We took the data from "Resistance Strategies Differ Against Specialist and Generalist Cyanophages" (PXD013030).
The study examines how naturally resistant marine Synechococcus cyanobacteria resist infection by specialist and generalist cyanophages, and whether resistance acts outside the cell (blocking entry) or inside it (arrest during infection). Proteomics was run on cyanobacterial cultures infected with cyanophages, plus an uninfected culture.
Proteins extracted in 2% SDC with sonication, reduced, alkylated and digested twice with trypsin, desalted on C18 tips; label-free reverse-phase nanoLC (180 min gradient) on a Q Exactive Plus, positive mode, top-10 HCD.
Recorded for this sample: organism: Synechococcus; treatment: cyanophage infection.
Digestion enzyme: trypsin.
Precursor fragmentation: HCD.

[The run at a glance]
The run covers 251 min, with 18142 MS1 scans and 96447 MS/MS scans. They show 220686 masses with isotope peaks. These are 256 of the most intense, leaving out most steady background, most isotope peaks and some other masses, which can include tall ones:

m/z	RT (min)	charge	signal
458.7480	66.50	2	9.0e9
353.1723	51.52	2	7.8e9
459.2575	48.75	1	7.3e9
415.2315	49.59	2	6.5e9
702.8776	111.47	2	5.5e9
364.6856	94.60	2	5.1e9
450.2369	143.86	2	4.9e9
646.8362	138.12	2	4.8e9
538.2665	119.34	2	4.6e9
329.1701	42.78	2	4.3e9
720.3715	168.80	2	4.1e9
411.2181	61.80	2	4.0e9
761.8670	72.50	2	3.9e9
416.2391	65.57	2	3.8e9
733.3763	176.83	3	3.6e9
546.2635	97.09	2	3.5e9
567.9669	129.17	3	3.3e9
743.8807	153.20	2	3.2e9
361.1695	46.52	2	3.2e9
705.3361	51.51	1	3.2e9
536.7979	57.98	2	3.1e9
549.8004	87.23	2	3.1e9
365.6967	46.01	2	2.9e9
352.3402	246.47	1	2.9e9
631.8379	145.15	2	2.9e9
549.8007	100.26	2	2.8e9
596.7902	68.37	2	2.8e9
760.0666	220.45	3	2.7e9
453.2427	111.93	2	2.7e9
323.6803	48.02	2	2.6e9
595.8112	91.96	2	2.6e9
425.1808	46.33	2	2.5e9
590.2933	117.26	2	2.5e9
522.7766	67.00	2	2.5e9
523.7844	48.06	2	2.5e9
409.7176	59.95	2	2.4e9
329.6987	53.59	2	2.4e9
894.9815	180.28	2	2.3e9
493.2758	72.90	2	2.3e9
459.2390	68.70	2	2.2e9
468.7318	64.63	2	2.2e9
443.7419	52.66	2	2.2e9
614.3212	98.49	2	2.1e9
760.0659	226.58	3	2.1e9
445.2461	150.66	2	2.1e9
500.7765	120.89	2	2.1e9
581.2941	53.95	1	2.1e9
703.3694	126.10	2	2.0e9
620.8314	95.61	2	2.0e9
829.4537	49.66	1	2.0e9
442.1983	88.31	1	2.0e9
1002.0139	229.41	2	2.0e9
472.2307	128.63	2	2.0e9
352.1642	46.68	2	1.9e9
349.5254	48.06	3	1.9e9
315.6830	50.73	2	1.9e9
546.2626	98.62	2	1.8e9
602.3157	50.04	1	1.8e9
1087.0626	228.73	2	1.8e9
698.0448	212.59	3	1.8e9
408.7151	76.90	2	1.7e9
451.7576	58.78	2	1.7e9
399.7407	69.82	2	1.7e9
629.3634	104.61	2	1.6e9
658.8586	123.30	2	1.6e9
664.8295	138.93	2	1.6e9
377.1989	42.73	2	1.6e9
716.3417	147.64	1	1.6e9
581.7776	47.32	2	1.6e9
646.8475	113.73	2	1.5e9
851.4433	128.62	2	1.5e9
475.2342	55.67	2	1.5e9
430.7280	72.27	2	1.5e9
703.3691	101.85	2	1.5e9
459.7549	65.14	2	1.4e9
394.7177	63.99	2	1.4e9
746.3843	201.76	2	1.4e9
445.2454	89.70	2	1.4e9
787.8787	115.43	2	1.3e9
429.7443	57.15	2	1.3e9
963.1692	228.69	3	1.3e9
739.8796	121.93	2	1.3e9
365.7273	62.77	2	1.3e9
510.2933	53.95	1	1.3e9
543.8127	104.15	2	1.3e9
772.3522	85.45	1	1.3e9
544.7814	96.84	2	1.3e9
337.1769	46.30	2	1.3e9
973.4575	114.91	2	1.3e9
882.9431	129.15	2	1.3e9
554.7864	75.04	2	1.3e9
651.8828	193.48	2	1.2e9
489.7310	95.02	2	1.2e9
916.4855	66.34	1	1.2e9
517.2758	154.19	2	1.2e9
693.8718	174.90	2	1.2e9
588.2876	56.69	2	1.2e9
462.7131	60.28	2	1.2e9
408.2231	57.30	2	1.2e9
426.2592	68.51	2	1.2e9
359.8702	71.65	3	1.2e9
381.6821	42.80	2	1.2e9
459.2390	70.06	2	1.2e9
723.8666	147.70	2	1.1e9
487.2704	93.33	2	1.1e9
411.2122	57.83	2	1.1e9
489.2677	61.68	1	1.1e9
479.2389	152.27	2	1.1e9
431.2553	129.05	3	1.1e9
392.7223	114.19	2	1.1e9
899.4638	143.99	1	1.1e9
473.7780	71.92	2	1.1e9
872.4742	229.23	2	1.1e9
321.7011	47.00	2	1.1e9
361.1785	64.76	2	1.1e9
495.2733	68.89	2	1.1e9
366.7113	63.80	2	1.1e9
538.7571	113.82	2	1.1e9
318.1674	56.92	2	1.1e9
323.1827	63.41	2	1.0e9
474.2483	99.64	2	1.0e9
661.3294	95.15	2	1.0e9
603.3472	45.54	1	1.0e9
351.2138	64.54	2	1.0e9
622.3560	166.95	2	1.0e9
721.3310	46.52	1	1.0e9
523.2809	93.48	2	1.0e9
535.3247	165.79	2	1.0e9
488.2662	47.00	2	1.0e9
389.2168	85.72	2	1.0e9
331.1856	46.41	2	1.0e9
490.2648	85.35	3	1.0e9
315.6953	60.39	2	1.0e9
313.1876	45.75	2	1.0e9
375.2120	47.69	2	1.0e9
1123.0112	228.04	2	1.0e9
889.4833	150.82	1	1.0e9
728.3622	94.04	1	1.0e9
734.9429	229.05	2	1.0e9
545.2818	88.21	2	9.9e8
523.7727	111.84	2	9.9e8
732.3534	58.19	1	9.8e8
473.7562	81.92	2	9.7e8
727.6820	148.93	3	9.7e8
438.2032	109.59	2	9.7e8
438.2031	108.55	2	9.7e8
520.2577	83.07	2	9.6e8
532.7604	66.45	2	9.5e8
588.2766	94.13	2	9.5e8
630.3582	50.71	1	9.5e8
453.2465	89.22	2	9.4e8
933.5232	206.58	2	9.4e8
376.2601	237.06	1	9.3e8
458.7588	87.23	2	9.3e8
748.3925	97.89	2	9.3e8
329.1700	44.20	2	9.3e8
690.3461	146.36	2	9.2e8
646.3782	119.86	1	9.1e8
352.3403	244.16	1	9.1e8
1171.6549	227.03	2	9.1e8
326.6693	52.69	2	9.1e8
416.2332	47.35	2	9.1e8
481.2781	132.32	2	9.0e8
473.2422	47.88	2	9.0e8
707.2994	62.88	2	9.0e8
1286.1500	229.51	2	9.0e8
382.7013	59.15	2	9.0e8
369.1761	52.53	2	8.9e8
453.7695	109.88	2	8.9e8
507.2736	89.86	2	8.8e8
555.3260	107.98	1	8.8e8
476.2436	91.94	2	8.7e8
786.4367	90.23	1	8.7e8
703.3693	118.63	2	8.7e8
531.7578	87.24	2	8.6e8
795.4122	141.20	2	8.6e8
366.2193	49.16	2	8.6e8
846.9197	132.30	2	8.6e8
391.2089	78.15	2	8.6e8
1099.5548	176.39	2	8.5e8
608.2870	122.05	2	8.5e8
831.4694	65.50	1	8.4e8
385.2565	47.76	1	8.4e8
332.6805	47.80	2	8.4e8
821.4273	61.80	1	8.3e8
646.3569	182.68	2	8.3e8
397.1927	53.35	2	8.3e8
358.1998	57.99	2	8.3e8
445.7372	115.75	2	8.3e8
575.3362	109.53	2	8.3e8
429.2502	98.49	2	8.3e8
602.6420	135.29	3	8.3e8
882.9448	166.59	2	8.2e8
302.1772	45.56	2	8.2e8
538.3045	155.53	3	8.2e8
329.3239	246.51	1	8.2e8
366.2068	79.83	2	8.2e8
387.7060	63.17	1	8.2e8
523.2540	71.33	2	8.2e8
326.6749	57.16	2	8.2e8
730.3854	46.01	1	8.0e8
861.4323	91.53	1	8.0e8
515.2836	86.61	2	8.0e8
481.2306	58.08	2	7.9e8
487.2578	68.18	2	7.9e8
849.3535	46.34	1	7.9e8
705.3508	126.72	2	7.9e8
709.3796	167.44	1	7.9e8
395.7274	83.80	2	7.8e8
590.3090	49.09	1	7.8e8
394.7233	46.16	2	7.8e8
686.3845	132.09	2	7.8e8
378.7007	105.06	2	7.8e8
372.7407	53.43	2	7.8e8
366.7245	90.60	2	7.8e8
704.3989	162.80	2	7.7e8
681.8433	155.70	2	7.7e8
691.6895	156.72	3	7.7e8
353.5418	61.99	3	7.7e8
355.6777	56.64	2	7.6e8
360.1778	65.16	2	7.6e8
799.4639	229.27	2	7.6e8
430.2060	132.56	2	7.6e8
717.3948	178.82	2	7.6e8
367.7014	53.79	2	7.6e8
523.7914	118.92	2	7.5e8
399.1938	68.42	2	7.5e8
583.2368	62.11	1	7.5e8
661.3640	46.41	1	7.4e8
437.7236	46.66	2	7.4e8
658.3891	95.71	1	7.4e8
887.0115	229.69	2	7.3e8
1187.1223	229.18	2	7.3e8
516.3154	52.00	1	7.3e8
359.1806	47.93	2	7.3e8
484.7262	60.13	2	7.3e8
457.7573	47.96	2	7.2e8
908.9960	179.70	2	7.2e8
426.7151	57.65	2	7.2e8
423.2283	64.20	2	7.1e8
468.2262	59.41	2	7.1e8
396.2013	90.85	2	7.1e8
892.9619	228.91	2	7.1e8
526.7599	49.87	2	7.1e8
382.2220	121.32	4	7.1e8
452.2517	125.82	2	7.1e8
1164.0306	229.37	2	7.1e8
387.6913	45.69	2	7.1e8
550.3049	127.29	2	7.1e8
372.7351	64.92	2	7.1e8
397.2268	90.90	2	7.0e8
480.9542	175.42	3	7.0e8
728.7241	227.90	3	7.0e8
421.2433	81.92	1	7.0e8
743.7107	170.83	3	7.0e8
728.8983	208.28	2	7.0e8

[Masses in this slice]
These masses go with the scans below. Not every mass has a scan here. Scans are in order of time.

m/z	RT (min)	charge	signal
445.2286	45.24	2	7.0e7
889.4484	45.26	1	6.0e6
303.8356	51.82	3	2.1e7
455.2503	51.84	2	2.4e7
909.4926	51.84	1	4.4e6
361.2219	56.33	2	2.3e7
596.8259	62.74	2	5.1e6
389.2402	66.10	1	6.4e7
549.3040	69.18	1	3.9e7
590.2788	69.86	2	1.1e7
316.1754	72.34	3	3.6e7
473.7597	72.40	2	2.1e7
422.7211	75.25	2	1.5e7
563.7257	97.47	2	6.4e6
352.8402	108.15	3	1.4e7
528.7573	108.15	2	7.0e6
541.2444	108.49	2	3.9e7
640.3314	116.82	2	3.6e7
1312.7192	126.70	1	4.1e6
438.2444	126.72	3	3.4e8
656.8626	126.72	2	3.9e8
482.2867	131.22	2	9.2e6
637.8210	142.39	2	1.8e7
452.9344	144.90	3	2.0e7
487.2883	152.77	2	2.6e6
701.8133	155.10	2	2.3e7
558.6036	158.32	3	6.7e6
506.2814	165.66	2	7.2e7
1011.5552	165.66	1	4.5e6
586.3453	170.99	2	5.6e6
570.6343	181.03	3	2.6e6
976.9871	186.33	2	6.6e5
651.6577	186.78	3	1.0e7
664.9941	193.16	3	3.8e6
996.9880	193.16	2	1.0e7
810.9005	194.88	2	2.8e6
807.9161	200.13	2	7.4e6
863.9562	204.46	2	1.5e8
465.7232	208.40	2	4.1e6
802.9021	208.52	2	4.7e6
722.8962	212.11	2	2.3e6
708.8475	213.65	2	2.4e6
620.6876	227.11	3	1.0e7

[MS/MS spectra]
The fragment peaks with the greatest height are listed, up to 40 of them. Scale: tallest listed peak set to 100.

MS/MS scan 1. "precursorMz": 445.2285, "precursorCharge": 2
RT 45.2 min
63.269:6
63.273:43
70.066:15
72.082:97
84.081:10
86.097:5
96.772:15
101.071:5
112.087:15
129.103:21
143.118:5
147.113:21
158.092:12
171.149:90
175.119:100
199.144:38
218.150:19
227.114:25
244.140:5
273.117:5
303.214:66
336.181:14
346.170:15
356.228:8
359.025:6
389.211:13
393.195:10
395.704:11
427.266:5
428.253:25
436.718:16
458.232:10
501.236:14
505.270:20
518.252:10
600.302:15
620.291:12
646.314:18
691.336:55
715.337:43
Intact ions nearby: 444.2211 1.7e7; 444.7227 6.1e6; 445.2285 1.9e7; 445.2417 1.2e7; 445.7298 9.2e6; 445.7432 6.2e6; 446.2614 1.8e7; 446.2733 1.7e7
Proposed peptide: SRQEVDR (0.98)
Assignments: 175.119 -> y1, 389.211 -> y3, 518.252 -> y4, 646.314 -> y5, 244.140 -> b2, 501.236 -> b4, 600.302 -> b5, 715.337 -> b6, 158.092 -> y1-NH3, 273.117 -> y2-NH3, 393.195 -> y6-NH3^2, 227.114 -> b2-NH3, 436.718 -> p-NH3^2, 72.082 -> imm(V), 101.071 -> imm(Q), 112.087 -> imm(R-NH3)

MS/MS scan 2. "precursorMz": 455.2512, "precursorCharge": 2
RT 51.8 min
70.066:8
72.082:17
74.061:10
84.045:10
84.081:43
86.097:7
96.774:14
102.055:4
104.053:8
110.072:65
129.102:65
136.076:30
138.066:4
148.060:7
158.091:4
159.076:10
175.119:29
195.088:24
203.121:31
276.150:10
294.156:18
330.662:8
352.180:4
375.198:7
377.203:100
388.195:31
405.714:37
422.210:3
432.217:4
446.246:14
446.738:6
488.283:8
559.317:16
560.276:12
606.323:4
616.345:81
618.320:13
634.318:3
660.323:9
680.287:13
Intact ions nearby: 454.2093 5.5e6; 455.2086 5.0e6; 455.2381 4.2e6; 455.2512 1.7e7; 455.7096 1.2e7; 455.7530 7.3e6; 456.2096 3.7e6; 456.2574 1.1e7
Proposed peptide: VGHGALAER (0.99)
Assignments: 175.119 -> y1, 375.198 -> y3, 488.283 -> y4, 559.317 -> y5, 616.345 -> y6, 377.203 -> y7^2, 405.714 -> y8^2, 294.156 -> b3, 422.210 -> b5, 158.091 -> y1-NH3, 129.102 -> a2, 446.246 -> p-H2O^2, 446.738 -> p-NH3^2, 195.088 -> GH internal, 72.082 -> imm(V), 84.045 -> imm(E-H2O), 86.097 -> imm(L/I), 102.055 -> imm(E), 110.072 -> imm(H)

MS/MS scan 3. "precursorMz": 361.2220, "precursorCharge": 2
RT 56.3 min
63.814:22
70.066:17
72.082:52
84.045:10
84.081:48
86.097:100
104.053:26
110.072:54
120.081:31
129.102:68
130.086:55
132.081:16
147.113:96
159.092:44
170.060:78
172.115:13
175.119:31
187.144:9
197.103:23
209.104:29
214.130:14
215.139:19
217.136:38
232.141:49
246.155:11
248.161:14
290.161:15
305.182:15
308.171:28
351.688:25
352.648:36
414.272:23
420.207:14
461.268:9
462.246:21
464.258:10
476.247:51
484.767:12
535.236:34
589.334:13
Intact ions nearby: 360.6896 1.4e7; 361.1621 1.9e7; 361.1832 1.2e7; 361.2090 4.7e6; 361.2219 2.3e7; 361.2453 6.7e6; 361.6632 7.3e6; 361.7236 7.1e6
Proposed peptide: HAVPGLK (0.45); else HAVPGIK (0.45)
The I/L forms fit the peaks equally well.
Assignments, taking the likeliest candidate: 147.113 -> y1, 414.272 -> y4, 209.104 -> b2, 308.171 -> b3, 462.246 -> b5, 129.102 -> y1-H2O, 130.086 -> y1-NH3, 290.161 -> b3-H2O, 70.066 -> imm(P), 72.082 -> imm(V), 84.081 -> imm(K-NH3), 86.097 -> imm(L/I), 110.072 -> imm(H)

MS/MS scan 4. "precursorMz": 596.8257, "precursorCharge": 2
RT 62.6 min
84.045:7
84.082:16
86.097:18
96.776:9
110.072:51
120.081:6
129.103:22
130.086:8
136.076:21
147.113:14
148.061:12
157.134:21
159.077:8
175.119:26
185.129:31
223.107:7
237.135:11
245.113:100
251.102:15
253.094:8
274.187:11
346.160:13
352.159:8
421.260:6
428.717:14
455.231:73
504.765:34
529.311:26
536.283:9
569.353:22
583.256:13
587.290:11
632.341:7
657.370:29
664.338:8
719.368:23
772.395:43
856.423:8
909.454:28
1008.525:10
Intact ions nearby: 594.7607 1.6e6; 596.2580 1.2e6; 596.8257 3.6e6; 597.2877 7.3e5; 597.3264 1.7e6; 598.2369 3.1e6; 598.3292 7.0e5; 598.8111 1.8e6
Proposed peptide: AIVHDQPGVTR (0.99)
Assignments: 175.119 -> y1, 529.311 -> y5, 657.370 -> y6, 772.395 -> y7, 909.454 -> y8, 455.231 -> y8^2, 1008.525 -> y9, 504.765 -> y9^2, 185.129 -> b2, 421.260 -> b4, 536.283 -> b5, 664.338 -> b6, 157.134 -> a2, 237.135 -> VH internal, 253.094 -> HD internal, 84.045 -> imm(Q-NH3), 86.097 -> imm(L/I), 110.072 -> imm(H)

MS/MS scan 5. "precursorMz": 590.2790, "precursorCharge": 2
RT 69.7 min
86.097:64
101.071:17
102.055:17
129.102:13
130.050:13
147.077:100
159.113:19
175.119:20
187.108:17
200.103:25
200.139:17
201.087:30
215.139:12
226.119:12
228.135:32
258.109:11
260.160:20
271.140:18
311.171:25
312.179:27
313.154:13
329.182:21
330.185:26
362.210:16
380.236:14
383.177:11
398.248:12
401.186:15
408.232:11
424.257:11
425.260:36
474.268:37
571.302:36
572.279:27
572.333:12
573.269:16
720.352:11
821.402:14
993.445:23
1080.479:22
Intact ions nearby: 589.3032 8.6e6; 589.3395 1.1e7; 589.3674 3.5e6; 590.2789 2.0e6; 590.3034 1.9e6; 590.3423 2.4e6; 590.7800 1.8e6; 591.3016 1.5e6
Proposed peptide: VSGDTSTLEDR (0.99)
Assignments: 175.119 -> y1, 720.352 -> y6, 821.402 -> y7, 993.445 -> y9, 1080.479 -> y10, 187.108 -> b2, 226.119 -> b3-H2O, 159.113 -> a2, 86.097 -> imm(L/I), 102.055 -> imm(E)

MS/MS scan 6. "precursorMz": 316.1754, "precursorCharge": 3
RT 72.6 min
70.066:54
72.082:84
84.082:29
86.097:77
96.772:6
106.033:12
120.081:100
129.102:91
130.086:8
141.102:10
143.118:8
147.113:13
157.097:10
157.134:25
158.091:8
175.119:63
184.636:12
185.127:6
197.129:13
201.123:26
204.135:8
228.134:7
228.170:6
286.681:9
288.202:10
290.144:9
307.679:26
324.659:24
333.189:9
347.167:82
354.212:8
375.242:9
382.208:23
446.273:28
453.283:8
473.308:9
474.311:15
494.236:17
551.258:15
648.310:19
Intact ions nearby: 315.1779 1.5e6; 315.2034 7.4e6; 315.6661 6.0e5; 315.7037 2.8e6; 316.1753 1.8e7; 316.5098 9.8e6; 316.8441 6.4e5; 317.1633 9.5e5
Proposed peptide: VKAPGFGDR (0.99)
Assignments: 175.119 -> y1, 290.144 -> y2, 347.167 -> y3, 494.236 -> y4, 551.258 -> y5, 648.310 -> y6, 324.659 -> y6^2, 228.170 -> b2, 453.283 -> b5, 158.091 -> y1-NH3, 141.102 -> b3-H2O^2, 354.212 -> KAPG internal, 70.066 -> imm(P), 72.082 -> imm(V), 84.082 -> imm(K-NH3), 120.081 -> imm(F)

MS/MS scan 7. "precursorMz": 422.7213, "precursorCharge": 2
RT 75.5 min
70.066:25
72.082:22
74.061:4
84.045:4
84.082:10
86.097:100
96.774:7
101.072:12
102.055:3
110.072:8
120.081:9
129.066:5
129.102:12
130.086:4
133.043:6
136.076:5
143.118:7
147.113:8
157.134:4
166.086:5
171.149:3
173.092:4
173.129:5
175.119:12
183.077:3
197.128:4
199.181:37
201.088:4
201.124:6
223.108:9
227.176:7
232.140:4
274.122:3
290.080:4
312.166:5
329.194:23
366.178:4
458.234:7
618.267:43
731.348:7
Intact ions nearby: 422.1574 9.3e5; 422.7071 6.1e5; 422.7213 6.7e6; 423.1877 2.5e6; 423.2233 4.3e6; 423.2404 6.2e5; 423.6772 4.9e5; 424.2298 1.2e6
Proposed peptide: LIC[Carbamidomethyl]EPGR (0.50); else LLC[Carbamidomethyl]EPGR (0.50)
The I/L forms fit the peaks equally well.
Assignments, taking the likeliest candidate: 175.119 -> y1, 232.140 -> y2, 329.194 -> y3, 458.234 -> y4, 618.267 -> y5, 731.348 -> y6, 366.178 -> y6^2, 227.176 -> b2, 312.166 -> y3-NH3, 199.181 -> a2, 274.122 -> IC[Carbamidomethyl] internal, 290.080 -> C[Carbamidomethyl]E internal, 70.066 -> imm(P), 84.045 -> imm(E-H2O), 86.097 -> imm(L/I), 102.055 -> imm(E), 133.043 -> imm(C(cam))

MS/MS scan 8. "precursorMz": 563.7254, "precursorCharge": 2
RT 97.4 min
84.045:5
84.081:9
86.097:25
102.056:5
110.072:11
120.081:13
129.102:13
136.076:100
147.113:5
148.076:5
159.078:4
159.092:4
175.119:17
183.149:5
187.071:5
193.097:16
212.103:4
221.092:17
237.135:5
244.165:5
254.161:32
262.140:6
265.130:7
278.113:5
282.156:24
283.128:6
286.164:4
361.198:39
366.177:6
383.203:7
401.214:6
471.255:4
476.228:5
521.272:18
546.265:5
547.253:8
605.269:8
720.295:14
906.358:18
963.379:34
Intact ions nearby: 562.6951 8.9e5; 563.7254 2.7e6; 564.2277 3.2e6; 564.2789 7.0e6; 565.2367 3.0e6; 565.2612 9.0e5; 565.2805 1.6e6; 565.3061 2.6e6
Proposed peptide: YGGEDEDWR (0.99)
Assignments: 175.119 -> y1, 361.198 -> y2, 476.228 -> y3, 605.269 -> y4, 720.295 -> y5, 906.358 -> y7, 963.379 -> y8, 221.092 -> b2, 278.113 -> b3, 193.097 -> a2, 159.078 -> GE-CO internal, 187.071 -> GE internal, 84.045 -> imm(E-H2O), 102.056 -> imm(E), 136.076 -> imm(Y), 159.092 -> imm(W)

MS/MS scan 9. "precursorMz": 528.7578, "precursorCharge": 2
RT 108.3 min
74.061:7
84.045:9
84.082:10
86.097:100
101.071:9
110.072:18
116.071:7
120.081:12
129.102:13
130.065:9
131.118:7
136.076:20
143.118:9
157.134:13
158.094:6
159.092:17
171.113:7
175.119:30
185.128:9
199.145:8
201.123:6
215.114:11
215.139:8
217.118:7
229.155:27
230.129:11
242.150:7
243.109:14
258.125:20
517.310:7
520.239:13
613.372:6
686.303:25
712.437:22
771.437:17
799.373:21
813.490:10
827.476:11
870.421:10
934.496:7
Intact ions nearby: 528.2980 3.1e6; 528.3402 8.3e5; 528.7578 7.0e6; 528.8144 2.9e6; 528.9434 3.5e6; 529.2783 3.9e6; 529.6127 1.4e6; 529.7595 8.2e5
Proposed peptide: WAIGMAHDR (0.98)
Assignments: 175.119 -> y1, 686.303 -> y6, 799.373 -> y7, 870.421 -> y8, 258.125 -> b2, 158.094 -> y1-NH3, 230.129 -> a2, 520.239 -> p-NH3^2, 143.118 -> IG-CO internal, 157.134 -> AI-CO internal, 171.113 -> IG internal, 185.128 -> AI internal, 242.150 -> AIG internal, 86.097 -> imm(L/I), 110.072 -> imm(H), 159.092 -> imm(W)

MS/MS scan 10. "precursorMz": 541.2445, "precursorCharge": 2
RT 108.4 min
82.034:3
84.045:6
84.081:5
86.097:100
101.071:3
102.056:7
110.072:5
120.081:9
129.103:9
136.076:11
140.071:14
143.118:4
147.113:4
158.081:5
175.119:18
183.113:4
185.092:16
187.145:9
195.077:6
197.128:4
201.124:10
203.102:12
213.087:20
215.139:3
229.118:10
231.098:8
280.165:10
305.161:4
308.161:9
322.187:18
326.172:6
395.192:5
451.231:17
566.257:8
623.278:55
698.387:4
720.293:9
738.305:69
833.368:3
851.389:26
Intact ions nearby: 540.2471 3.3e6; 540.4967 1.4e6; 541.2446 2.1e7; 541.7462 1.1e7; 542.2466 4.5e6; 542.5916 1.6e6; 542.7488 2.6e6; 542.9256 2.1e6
Proposed peptide: ETIDGDEFR (0.99)
Assignments: 175.119 -> y1, 322.187 -> y2, 451.231 -> y3, 566.257 -> y4, 623.278 -> y5, 738.305 -> y6, 851.389 -> y7, 231.098 -> b2, 305.161 -> y2-NH3, 720.293 -> y6-H2O, 213.087 -> b2-H2O, 326.172 -> b3-H2O, 102.056 -> a1, 203.102 -> a2, 187.145 -> TI-CO internal, 197.128 -> TI-H2O internal, 201.124 -> ID-CO internal, 215.139 -> TI internal, 229.118 -> ID internal, 84.045 -> imm(E-H2O), 86.097 -> imm(L/I), 120.081 -> imm(F)

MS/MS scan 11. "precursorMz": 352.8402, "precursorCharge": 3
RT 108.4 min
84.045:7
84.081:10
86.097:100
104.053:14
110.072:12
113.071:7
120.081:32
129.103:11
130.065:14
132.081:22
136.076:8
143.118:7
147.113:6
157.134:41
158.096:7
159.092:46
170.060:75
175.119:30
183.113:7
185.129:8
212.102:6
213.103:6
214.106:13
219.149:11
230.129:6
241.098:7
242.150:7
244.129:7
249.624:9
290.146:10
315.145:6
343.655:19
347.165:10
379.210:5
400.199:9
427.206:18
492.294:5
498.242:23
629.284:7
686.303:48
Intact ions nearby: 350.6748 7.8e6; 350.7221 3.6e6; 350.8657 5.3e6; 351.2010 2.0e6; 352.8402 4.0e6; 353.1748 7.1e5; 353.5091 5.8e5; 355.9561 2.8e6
Proposed peptide: WAIGMAHDR (0.99)
Assignments: 175.119 -> y1, 290.146 -> y2, 427.206 -> y3, 214.106 -> y3^2, 498.242 -> y4, 249.624 -> y4^2, 629.284 -> y5, 315.145 -> y5^2, 686.303 -> y6, 343.655 -> y6^2, 400.199 -> y7^2, 230.129 -> a2, 347.165 -> p-NH3^3, 157.134 -> AI-CO internal, 185.129 -> AI internal, 242.150 -> AIG internal, 86.097 -> imm(L/I), 104.053 -> imm(M), 110.072 -> imm(H), 159.092 -> imm(W)

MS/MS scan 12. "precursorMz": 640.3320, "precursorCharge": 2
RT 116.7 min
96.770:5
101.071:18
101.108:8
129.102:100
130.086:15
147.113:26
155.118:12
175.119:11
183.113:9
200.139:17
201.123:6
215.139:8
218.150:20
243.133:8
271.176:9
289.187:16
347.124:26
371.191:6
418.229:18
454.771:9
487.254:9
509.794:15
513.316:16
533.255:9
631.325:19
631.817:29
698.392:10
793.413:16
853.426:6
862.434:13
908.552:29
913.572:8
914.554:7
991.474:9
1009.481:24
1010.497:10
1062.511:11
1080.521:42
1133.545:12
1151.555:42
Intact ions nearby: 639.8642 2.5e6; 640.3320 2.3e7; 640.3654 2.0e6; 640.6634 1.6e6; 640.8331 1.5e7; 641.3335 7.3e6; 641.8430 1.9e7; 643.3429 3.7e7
Proposed peptide: no peptide assigned

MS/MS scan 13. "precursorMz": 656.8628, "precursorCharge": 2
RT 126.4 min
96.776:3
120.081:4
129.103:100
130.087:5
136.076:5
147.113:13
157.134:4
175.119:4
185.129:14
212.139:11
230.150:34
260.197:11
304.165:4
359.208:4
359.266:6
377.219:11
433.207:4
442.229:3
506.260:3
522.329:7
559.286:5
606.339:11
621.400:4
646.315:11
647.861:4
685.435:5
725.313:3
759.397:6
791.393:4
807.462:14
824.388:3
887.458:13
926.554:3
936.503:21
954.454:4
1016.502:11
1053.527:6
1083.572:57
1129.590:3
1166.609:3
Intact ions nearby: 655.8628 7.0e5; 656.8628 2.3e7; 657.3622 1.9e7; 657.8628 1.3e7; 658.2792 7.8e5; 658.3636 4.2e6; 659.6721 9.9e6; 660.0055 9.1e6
Proposed peptide: TKFEGEVYVLK (0.99)
Assignments: 147.113 -> y1, 260.197 -> y2, 359.266 -> y3, 522.329 -> y4, 621.400 -> y5, 807.462 -> y7, 936.503 -> y8, 1083.572 -> y9, 606.339 -> y10^2, 230.150 -> b2, 377.219 -> b3, 506.260 -> b4, 791.393 -> b7, 954.454 -> b8, 1053.527 -> b9, 1166.609 -> b10, 129.103 -> y1-H2O, 130.087 -> y1-NH3, 212.139 -> b2-H2O, 359.208 -> b3-H2O, 647.861 -> p-H2O^2, 120.081 -> imm(F), 136.076 -> imm(Y)

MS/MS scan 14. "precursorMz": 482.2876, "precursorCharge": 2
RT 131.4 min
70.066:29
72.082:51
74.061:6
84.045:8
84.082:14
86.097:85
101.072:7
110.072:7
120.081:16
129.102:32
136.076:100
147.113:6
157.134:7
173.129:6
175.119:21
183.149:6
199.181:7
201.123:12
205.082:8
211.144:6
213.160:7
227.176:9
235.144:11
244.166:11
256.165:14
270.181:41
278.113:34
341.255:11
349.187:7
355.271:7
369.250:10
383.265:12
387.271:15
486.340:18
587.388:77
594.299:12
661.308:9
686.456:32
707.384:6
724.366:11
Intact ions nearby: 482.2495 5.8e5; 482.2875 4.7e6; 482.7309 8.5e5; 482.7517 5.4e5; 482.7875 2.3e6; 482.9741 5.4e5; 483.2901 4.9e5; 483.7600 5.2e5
Proposed peptide: GGYVTVLVR (0.99)
Assignments: 175.119 -> y1, 387.271 -> y3, 486.340 -> y4, 587.388 -> y5, 686.456 -> y6, 278.113 -> b3, 173.129 -> VT-CO internal, 201.123 -> VT internal, 213.160 -> VL internal, 72.082 -> imm(V), 74.061 -> imm(T), 86.097 -> imm(L/I), 136.076 -> imm(Y)

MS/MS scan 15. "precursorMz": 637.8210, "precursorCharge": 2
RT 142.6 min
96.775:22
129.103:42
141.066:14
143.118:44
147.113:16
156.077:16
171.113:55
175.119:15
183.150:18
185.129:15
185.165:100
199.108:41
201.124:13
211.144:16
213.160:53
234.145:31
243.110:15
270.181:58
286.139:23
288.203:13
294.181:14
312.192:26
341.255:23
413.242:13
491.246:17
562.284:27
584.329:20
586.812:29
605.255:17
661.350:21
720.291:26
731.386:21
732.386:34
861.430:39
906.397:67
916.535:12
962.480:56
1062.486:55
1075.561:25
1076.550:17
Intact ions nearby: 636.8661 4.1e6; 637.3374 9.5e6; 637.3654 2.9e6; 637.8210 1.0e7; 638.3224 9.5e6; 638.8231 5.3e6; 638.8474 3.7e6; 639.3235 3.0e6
Proposed peptide: unassigned

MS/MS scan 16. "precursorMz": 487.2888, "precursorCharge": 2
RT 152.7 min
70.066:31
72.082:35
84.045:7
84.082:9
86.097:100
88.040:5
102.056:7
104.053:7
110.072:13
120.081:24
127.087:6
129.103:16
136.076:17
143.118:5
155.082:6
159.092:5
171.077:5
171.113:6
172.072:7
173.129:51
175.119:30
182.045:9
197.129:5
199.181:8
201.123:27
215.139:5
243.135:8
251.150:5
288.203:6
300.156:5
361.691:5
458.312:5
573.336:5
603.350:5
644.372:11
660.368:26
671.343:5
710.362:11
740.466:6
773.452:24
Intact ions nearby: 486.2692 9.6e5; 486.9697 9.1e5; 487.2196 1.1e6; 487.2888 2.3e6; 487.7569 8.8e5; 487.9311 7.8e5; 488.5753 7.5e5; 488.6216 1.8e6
Proposed peptide: SIIGTIVDR (0.98)
Assignments: 175.119 -> y1, 603.350 -> y5, 660.368 -> y6, 773.452 -> y7, 201.123 -> b2, 173.129 -> a2, 143.118 -> IG-CO internal, 171.113 -> IG internal, 197.129 -> TI-H2O internal, 215.139 -> TI internal, 72.082 -> imm(V), 86.097 -> imm(L/I), 88.040 -> imm(D)

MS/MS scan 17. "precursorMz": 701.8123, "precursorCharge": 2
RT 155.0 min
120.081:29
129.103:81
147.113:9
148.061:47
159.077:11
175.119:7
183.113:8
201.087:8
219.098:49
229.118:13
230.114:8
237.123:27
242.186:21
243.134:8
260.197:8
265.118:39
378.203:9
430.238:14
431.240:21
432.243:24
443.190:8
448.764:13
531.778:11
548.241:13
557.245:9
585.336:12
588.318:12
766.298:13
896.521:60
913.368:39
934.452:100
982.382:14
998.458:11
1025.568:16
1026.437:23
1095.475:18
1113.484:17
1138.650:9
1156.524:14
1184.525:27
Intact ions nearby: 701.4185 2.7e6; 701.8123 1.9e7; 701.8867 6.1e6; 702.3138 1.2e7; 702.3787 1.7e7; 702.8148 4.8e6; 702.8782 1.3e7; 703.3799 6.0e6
Proposed peptide: DTDRDYFLSAAE (0.99)
Assignments: 148.061 -> y1, 219.098 -> y2, 766.298 -> b6, 913.368 -> b7, 1113.484 -> b9, 557.245 -> b9^2, 1184.525 -> b10, 201.087 -> y2-H2O, 1095.475 -> b9-H2O, 548.241 -> b9-H2O^2, 1156.524 -> a10, 230.114 -> SAA internal, 120.081 -> imm(F)

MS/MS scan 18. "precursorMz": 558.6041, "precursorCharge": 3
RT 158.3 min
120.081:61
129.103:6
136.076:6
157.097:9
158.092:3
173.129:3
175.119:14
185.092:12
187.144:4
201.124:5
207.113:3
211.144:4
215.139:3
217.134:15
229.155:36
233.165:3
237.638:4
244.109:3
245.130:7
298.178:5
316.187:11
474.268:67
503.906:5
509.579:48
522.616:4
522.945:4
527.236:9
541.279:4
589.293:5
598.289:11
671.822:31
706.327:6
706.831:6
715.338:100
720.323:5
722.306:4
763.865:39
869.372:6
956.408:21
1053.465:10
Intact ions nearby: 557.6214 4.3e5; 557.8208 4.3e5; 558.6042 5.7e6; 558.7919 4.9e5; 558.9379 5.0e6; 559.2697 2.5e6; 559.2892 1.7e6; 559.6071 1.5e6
Proposed peptide: FPSFSQGLAQDPTTR plus a sodium ion in place of a proton (+21.982 Da), site not determined (0.40)
Assignments: 175.119 -> y1, 474.268 -> y4, 237.638 -> y4^2, 598.289 -> y11^2, 671.822 -> y12^2, 715.338 -> y13^2, 763.865 -> y14^2, 509.579 -> y14^3, 245.130 -> b2, 158.092 -> y1-NH3, 722.306 -> y6-NH3, 706.327 -> y13-H2O^2, 706.831 -> y13-NH3^2, 217.134 -> a2, 157.097 -> PS-CO internal, 185.092 -> PS internal, 120.081 -> imm(F)

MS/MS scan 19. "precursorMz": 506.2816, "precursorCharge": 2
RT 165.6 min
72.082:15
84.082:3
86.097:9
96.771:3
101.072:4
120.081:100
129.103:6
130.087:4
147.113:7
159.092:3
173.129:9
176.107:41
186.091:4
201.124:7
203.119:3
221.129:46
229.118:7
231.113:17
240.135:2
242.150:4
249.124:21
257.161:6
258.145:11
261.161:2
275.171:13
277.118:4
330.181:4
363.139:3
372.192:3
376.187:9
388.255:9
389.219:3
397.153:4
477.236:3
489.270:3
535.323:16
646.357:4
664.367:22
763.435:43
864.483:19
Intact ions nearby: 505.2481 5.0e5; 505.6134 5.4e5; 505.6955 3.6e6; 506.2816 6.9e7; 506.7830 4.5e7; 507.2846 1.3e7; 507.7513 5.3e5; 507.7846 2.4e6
Proposed peptide: FTVEFLQK (0.99)
Assignments: 147.113 -> y1, 275.171 -> y2, 388.255 -> y3, 535.323 -> y4, 664.367 -> y5, 763.435 -> y6, 864.483 -> y7, 249.124 -> b2, 477.236 -> b4, 129.103 -> y1-H2O, 130.087 -> y1-NH3, 257.161 -> y2-H2O, 258.145 -> y2-NH3, 646.357 -> y5-H2O, 231.113 -> b2-H2O, 330.181 -> b3-H2O, 221.129 -> a2, 173.129 -> TV-CO internal, 201.124 -> TV internal, 229.118 -> VE internal, 242.150 -> LQ internal, 261.161 -> FL internal, 277.118 -> EF internal, 376.187 -> VEF internal, 389.219 -> FLQ internal, 489.270 -> VEFL internal, 72.082 -> imm(V), 84.082 -> imm(K-NH3), 86.097 -> imm(L/I), 101.072 -> imm(Q), 120.081 -> imm(F)

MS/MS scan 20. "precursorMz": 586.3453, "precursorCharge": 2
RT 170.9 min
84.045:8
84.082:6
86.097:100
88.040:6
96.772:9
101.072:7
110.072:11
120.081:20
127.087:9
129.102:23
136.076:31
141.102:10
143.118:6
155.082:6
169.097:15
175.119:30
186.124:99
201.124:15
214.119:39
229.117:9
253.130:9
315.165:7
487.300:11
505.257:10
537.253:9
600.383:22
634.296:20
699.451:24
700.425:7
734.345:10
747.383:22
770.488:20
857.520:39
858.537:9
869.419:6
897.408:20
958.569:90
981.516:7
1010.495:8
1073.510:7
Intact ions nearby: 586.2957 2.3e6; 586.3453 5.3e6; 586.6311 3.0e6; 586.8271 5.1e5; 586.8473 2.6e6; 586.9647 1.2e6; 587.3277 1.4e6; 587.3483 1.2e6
Proposed peptide: NVTSAVIQALR (0.99)
Assignments: 175.119 -> y1, 487.300 -> y4, 600.383 -> y5, 699.451 -> y6, 770.488 -> y7, 857.520 -> y8, 958.569 -> y9, 214.119 -> b2, 315.165 -> b3, 186.124 -> a2, 201.124 -> VT internal, 84.045 -> imm(Q-NH3), 86.097 -> imm(L/I), 101.072 -> imm(Q)

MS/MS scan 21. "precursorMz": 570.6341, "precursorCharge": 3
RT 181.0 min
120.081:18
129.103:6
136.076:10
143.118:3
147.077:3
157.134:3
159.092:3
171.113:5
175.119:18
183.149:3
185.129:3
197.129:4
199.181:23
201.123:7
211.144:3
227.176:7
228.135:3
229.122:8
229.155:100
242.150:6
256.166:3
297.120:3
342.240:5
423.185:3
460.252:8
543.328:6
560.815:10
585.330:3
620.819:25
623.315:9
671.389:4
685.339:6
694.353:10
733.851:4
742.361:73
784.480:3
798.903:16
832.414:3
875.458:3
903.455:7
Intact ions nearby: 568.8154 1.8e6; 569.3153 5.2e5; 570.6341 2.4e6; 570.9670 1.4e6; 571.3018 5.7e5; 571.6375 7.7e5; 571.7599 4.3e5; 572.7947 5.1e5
Proposed peptide: IINEPTAAALAYGLDR with a sodium ion in place of a proton (+21.982 Da) (unlocalised) (0.90)
Assignments: 175.119 -> y1, 460.252 -> y4, 623.315 -> y5, 694.353 -> y6, 685.339 -> y13^2, 742.361 -> y14^2, 798.903 -> y15^2, 227.176 -> b2, 832.414 -> b8, 903.455 -> b9, 733.851 -> y14-NH3^2, 199.181 -> a2, 875.458 -> a9, 143.118 -> GL-CO internal, 157.134 -> AL-CO internal, 171.113 -> GL internal, 185.129 -> AL internal, 228.135 -> IN internal, 256.166 -> AAL internal, 136.076 -> imm(Y)

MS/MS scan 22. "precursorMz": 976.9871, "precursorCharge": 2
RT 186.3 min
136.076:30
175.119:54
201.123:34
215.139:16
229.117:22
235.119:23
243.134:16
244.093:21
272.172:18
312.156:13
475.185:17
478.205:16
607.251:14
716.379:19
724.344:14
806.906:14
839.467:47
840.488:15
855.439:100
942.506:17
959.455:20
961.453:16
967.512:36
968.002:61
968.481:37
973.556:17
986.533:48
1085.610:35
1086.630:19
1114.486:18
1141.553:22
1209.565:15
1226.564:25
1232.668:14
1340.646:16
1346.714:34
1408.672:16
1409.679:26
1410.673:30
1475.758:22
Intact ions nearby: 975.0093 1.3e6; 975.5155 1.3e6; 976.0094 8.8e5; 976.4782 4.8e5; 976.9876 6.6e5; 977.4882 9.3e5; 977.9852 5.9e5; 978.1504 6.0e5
Proposed peptide: DQPHENFVFPEEVLPR (0.99)
Assignments: 175.119 -> y1, 272.172 -> y2, 839.467 -> y7, 986.533 -> y8, 1085.610 -> y9, 1232.668 -> y10, 1346.714 -> y11, 1475.758 -> y12, 806.906 -> y13^2, 855.439 -> y14^2, 244.093 -> b2, 478.205 -> b4, 607.251 -> b5, 201.123 -> EV-CO internal, 229.117 -> EV internal, 235.119 -> PH internal, 724.344 -> PHENFV internal

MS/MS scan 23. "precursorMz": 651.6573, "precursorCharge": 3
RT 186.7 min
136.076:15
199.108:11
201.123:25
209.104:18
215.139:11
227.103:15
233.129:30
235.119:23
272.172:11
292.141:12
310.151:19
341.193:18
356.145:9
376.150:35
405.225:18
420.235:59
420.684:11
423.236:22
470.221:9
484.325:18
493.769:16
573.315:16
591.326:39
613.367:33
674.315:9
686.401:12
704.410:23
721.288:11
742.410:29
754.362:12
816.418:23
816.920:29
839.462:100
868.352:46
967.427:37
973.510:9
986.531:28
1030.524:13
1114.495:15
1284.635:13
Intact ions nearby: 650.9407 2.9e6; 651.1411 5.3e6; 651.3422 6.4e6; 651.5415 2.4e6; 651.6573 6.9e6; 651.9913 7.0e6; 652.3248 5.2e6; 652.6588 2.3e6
The same neutral mass as scan 22, at another charge and at about the same time. Recurring here: scan 22's y2, y7 and y8.
Proposed peptide: DQPHENFVFPEEVLPR (0.99)
Assignments: 272.172 -> y2, 484.325 -> y4, 613.367 -> y5, 742.410 -> y6, 839.462 -> y7, 420.235 -> y7^2, 986.531 -> y8, 493.769 -> y8^2, 721.288 -> b6, 868.352 -> b7, 967.427 -> b8, 1114.495 -> b9, 199.108 -> PE-CO internal, 227.103 -> PE internal, 235.119 -> PH internal, 356.145 -> PEE internal

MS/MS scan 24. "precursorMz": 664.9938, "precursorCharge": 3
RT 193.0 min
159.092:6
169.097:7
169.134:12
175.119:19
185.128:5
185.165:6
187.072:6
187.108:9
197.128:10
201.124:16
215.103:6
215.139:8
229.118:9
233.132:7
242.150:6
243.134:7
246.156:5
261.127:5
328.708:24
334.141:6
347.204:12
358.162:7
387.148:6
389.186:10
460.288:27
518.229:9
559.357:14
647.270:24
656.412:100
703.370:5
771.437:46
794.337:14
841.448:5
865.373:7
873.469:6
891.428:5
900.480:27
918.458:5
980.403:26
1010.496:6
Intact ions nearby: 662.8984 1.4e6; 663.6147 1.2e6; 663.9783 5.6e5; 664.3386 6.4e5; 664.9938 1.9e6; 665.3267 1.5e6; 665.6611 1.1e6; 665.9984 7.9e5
Proposed peptide: M[Oxidation]IQEEFADLEDPVLTAR (0.99)
Assignments: 175.119 -> y1, 246.156 -> y2, 347.204 -> y3, 460.288 -> y4, 559.357 -> y5, 656.412 -> y6, 328.708 -> y6^2, 771.437 -> y7, 900.480 -> y8, 261.127 -> b2, 389.186 -> b3, 518.229 -> b4, 647.270 -> b5, 794.337 -> b6, 865.373 -> b7, 980.403 -> b8, 197.128 -> b2-CH4SO, 233.132 -> a2, 187.072 -> AD internal, 201.124 -> DL-CO internal, 215.139 -> LT internal, 229.118 -> DL internal, 242.150 -> IQ internal, 243.134 -> LE internal, 334.141 -> FAD internal, 358.162 -> DLE internal, 387.148 -> QEE internal

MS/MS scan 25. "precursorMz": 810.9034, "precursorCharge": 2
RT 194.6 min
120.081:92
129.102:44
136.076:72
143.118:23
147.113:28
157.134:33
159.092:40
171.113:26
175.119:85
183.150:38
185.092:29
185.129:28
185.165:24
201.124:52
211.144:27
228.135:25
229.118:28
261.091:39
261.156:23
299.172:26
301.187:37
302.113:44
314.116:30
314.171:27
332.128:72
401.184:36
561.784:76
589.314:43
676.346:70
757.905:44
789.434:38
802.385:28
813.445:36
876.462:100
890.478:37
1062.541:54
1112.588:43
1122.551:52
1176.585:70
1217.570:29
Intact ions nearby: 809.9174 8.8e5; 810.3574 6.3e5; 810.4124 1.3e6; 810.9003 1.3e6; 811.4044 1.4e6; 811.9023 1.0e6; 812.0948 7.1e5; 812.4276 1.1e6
Proposed peptide: EEALNWSLSGPM[Oxidation]LR with an M+2 precursor (0.85); else EEALNWSLSGP[Oxidation]MLR with an M+2 precursor (0.10)
The fragments leave the site open.
Assignments, taking the likeliest candidate: 175.119 -> y1, 589.314 -> y5, 676.346 -> y6, 789.434 -> y7, 876.462 -> y8, 1062.541 -> y9, 1176.585 -> y10, 1112.588 -> y10-CH4SO, 299.172 -> ALN internal, 314.171 -> EAL internal, 159.092 -> imm(W)

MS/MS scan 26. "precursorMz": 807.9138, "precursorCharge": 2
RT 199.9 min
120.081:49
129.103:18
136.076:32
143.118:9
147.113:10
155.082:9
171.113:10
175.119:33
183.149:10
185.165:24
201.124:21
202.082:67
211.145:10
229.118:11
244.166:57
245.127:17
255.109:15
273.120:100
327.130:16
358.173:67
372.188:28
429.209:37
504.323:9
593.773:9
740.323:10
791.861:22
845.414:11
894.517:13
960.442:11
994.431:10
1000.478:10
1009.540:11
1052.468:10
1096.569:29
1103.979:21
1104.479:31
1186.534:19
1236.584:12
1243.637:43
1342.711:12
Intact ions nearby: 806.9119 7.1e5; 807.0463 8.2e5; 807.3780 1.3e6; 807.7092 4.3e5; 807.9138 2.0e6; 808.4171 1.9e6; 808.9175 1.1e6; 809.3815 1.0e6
Proposed peptide: NSAVFSDGSFVFIPK (0.99)
Assignments: 147.113 -> y1, 244.166 -> y2, 504.323 -> y4, 894.517 -> y8, 1009.540 -> y9, 1096.569 -> y10, 1243.637 -> y11, 1342.711 -> y12, 202.082 -> b2, 273.120 -> b3, 372.188 -> b4, 129.103 -> y1-H2O, 255.109 -> b3-H2O, 994.431 -> b10-H2O, 245.127 -> a3, 143.118 -> AV-CO internal, 171.113 -> AV internal, 183.149 -> IP-CO internal, 211.145 -> IP internal, 120.081 -> imm(F)

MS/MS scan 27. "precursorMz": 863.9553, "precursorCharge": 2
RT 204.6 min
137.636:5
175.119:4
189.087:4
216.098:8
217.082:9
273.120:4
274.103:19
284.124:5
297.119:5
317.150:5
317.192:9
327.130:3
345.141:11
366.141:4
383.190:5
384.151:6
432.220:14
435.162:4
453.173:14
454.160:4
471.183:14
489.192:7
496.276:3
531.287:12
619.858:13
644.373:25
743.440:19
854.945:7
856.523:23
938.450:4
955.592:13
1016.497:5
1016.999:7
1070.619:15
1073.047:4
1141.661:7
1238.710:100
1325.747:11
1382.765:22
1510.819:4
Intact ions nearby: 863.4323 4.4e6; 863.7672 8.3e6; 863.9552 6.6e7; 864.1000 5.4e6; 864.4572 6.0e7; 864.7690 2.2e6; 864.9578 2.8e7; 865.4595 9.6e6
Proposed peptide: no peptide assigned

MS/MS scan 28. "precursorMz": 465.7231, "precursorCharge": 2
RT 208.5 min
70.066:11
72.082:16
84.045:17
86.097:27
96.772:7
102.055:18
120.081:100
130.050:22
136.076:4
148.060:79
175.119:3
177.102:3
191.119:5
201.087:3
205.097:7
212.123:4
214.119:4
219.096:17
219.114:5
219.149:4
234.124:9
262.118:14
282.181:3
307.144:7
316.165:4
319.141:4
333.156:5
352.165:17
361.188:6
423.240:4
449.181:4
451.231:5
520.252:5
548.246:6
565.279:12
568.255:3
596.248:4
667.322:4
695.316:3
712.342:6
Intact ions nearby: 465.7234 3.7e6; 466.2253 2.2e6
Proposed peptide: FGFVNFAE (0.99)
Assignments: 148.060 -> y1, 219.096 -> y2, 205.097 -> b2, 352.165 -> b3, 451.231 -> b4, 565.279 -> b5, 712.342 -> b6, 130.050 -> y1-H2O, 201.087 -> y2-H2O, 548.246 -> b5-NH3, 695.316 -> b6-NH3, 177.102 -> a2, 423.240 -> a4, 191.119 -> FA-CO internal, 214.119 -> VN internal, 219.114 -> FA internal, 234.124 -> NF-CO internal, 262.118 -> NF internal, 333.156 -> NFA internal, 361.188 -> FVN internal, 72.082 -> imm(V), 84.045 -> imm(E-H2O), 102.055 -> imm(E), 120.081 -> imm(F)

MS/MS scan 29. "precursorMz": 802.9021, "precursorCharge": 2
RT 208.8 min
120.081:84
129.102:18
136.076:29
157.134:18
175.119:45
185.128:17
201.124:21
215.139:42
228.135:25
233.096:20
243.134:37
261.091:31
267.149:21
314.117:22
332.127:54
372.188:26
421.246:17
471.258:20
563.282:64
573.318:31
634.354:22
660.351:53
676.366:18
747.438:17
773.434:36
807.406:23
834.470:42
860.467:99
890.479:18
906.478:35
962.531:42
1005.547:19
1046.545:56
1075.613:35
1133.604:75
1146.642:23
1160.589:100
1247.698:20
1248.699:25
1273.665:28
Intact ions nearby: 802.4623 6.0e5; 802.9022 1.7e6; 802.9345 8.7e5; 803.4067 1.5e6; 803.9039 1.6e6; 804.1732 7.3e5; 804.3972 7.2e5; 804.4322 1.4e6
Proposed peptide: EEALNWSLSGPMLR with an M+2 precursor (0.99)
Assignments: 175.119 -> y1, 573.318 -> y5, 660.351 -> y6, 773.434 -> y7, 860.467 -> y8, 1046.545 -> y9, 1160.589 -> y10, 1273.665 -> y11

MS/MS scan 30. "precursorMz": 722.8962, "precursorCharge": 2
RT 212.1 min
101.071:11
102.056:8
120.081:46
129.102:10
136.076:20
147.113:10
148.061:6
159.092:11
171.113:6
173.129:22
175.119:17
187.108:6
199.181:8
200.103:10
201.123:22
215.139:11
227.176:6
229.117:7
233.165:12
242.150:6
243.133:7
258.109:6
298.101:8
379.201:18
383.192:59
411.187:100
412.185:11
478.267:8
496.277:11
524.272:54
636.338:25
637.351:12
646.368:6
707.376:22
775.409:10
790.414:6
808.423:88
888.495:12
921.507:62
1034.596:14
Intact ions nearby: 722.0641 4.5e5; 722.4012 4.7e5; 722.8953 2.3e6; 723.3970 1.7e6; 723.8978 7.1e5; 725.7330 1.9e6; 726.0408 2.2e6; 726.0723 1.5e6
Proposed peptide: [Gln->pyro-Glu]-QADLLITAGTVTMK (0.90)
Assignments: 147.113 -> y1, 379.201 -> y3, 478.267 -> y4, 636.338 -> y6, 707.376 -> y7, 808.423 -> y8, 921.507 -> y9, 1034.596 -> y10, 298.101 -> b3, 411.187 -> b4, 524.272 -> b5, 637.351 -> b6, 129.102 -> y1-H2O, 790.414 -> y8-H2O, 383.192 -> a4, 496.277 -> a5, 173.129 -> TV-CO internal, 199.181 -> LL-CO internal, 201.123 -> TV internal, 215.139 -> IT internal, 227.176 -> LL internal, 229.117 -> DL internal, 101.071 -> imm(Q)

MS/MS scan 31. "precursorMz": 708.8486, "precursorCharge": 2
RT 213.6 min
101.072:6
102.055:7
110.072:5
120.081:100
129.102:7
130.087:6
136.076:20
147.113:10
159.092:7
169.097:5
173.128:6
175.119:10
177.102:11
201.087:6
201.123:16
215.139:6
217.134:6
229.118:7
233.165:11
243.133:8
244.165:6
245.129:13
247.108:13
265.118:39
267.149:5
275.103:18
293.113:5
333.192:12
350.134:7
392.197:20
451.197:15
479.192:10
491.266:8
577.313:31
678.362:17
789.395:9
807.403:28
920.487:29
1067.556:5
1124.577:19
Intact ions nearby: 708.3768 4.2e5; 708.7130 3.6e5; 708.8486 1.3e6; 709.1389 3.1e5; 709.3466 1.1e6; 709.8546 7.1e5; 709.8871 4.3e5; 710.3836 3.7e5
Proposed peptide: EYGFIETPFWK (0.99)
Assignments: 147.113 -> y1, 333.192 -> y2, 577.313 -> y4, 678.362 -> y5, 807.403 -> y6, 920.487 -> y7, 1067.556 -> y8, 1124.577 -> y9, 293.113 -> b2, 350.134 -> b3, 129.102 -> y1-H2O, 130.087 -> y1-NH3, 789.395 -> y6-H2O, 275.103 -> b2-H2O, 479.192 -> b4-H2O, 102.055 -> a1, 265.118 -> a2, 215.139 -> IE-CO internal, 217.134 -> PF-CO internal, 243.133 -> IE internal, 245.129 -> PF internal, 120.081 -> imm(F), 136.076 -> imm(Y), 159.092 -> imm(W)

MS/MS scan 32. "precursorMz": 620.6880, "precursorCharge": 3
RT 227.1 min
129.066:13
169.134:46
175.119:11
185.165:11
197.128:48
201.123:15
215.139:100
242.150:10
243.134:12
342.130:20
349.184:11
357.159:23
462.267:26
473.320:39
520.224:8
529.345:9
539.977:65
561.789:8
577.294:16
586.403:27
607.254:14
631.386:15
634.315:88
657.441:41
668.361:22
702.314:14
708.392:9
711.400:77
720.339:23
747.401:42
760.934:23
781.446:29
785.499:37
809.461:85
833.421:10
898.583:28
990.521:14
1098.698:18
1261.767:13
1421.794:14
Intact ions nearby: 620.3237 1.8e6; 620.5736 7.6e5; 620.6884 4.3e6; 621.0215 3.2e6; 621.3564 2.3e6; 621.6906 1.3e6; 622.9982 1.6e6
Proposed peptide: EIPVC[Carbamidomethyl]YSILQALGLRK (0.99)
Assignments: 473.320 -> y4, 586.403 -> y5, 657.441 -> y6, 785.499 -> y7, 898.583 -> y8, 1098.698 -> y10, 1261.767 -> y11, 631.386 -> y11^2, 1421.794 -> y12, 711.400 -> y12^2, 760.934 -> y13^2, 809.461 -> y14^2, 539.977 -> y14^3, 243.134 -> b2, 215.139 -> a2, 169.134 -> PV-CO internal, 197.128 -> PV internal, 201.123 -> SI internal, 242.150 -> LQ internal, 357.159 -> PVC[Carbamidomethyl] internal, 520.224 -> PVC[Carbamidomethyl]Y internal, 607.254 -> PVC[Carbamidomethyl]YS internal, 720.339 -> PVC[Carbamidomethyl]YSI internal

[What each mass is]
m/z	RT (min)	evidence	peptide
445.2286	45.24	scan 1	SRQEVDR
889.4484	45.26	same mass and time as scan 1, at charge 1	SRQEVDR
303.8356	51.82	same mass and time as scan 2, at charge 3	VGHGALAER
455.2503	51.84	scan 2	VGHGALAER
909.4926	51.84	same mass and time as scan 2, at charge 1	VGHGALAER
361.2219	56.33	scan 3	HAVPGLK (I or L uncertain)
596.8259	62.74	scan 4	AIVHDQPGVTR
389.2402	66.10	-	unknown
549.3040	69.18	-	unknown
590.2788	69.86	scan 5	VSGDTSTLEDR
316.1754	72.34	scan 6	VKAPGFGDR
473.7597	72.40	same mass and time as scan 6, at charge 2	VKAPGFGDR
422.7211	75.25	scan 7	LIC[Carbamidomethyl]EPGR (I or L uncertain)
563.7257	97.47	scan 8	YGGEDEDWR
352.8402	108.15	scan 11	WAIGMAHDR
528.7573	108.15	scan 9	WAIGMAHDR
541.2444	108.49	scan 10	ETIDGDEFR
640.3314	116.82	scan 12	unknown
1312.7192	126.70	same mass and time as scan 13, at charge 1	TKFEGEVYVLK
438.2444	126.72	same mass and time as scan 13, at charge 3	TKFEGEVYVLK
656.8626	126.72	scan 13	TKFEGEVYVLK
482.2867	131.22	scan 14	GGYVTVLVR
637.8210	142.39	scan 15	unknown
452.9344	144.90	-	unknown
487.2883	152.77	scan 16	SIIGTIVDR
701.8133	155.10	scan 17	DTDRDYFLSAAE
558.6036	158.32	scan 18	FPSFSQGLAQDPTTR + a sodium ion in place of a proton (+21.982 Da) (site open) (only a guess)
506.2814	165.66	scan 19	FTVEFLQK
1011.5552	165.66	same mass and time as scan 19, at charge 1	FTVEFLQK
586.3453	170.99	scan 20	NVTSAVIQALR
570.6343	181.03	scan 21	IINEPTAAALAYGLDR and a sodium ion in place of a proton (+21.982 Da), position not fixed by the fragments
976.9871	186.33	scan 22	DQPHENFVFPEEVLPR
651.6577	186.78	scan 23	DQPHENFVFPEEVLPR
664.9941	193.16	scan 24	M[Oxidation]IQEEFADLEDPVLTAR
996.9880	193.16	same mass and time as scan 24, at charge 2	M[Oxidation]IQEEFADLEDPVLTAR
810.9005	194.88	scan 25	EEALNWSLSGPM[Oxidation]LR with an M+2 precursor (site uncertain)
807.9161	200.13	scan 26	NSAVFSDGSFVFIPK
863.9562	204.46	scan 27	unknown
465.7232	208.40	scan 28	FGFVNFAE
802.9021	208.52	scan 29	EEALNWSLSGPMLR with an M+2 precursor
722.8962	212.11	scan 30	[Gln->pyro-Glu]-QADLLITAGTVTMK
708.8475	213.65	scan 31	EYGFIETPFWK
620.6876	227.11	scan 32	EIPVC[Carbamidomethyl]YSILQALGLRK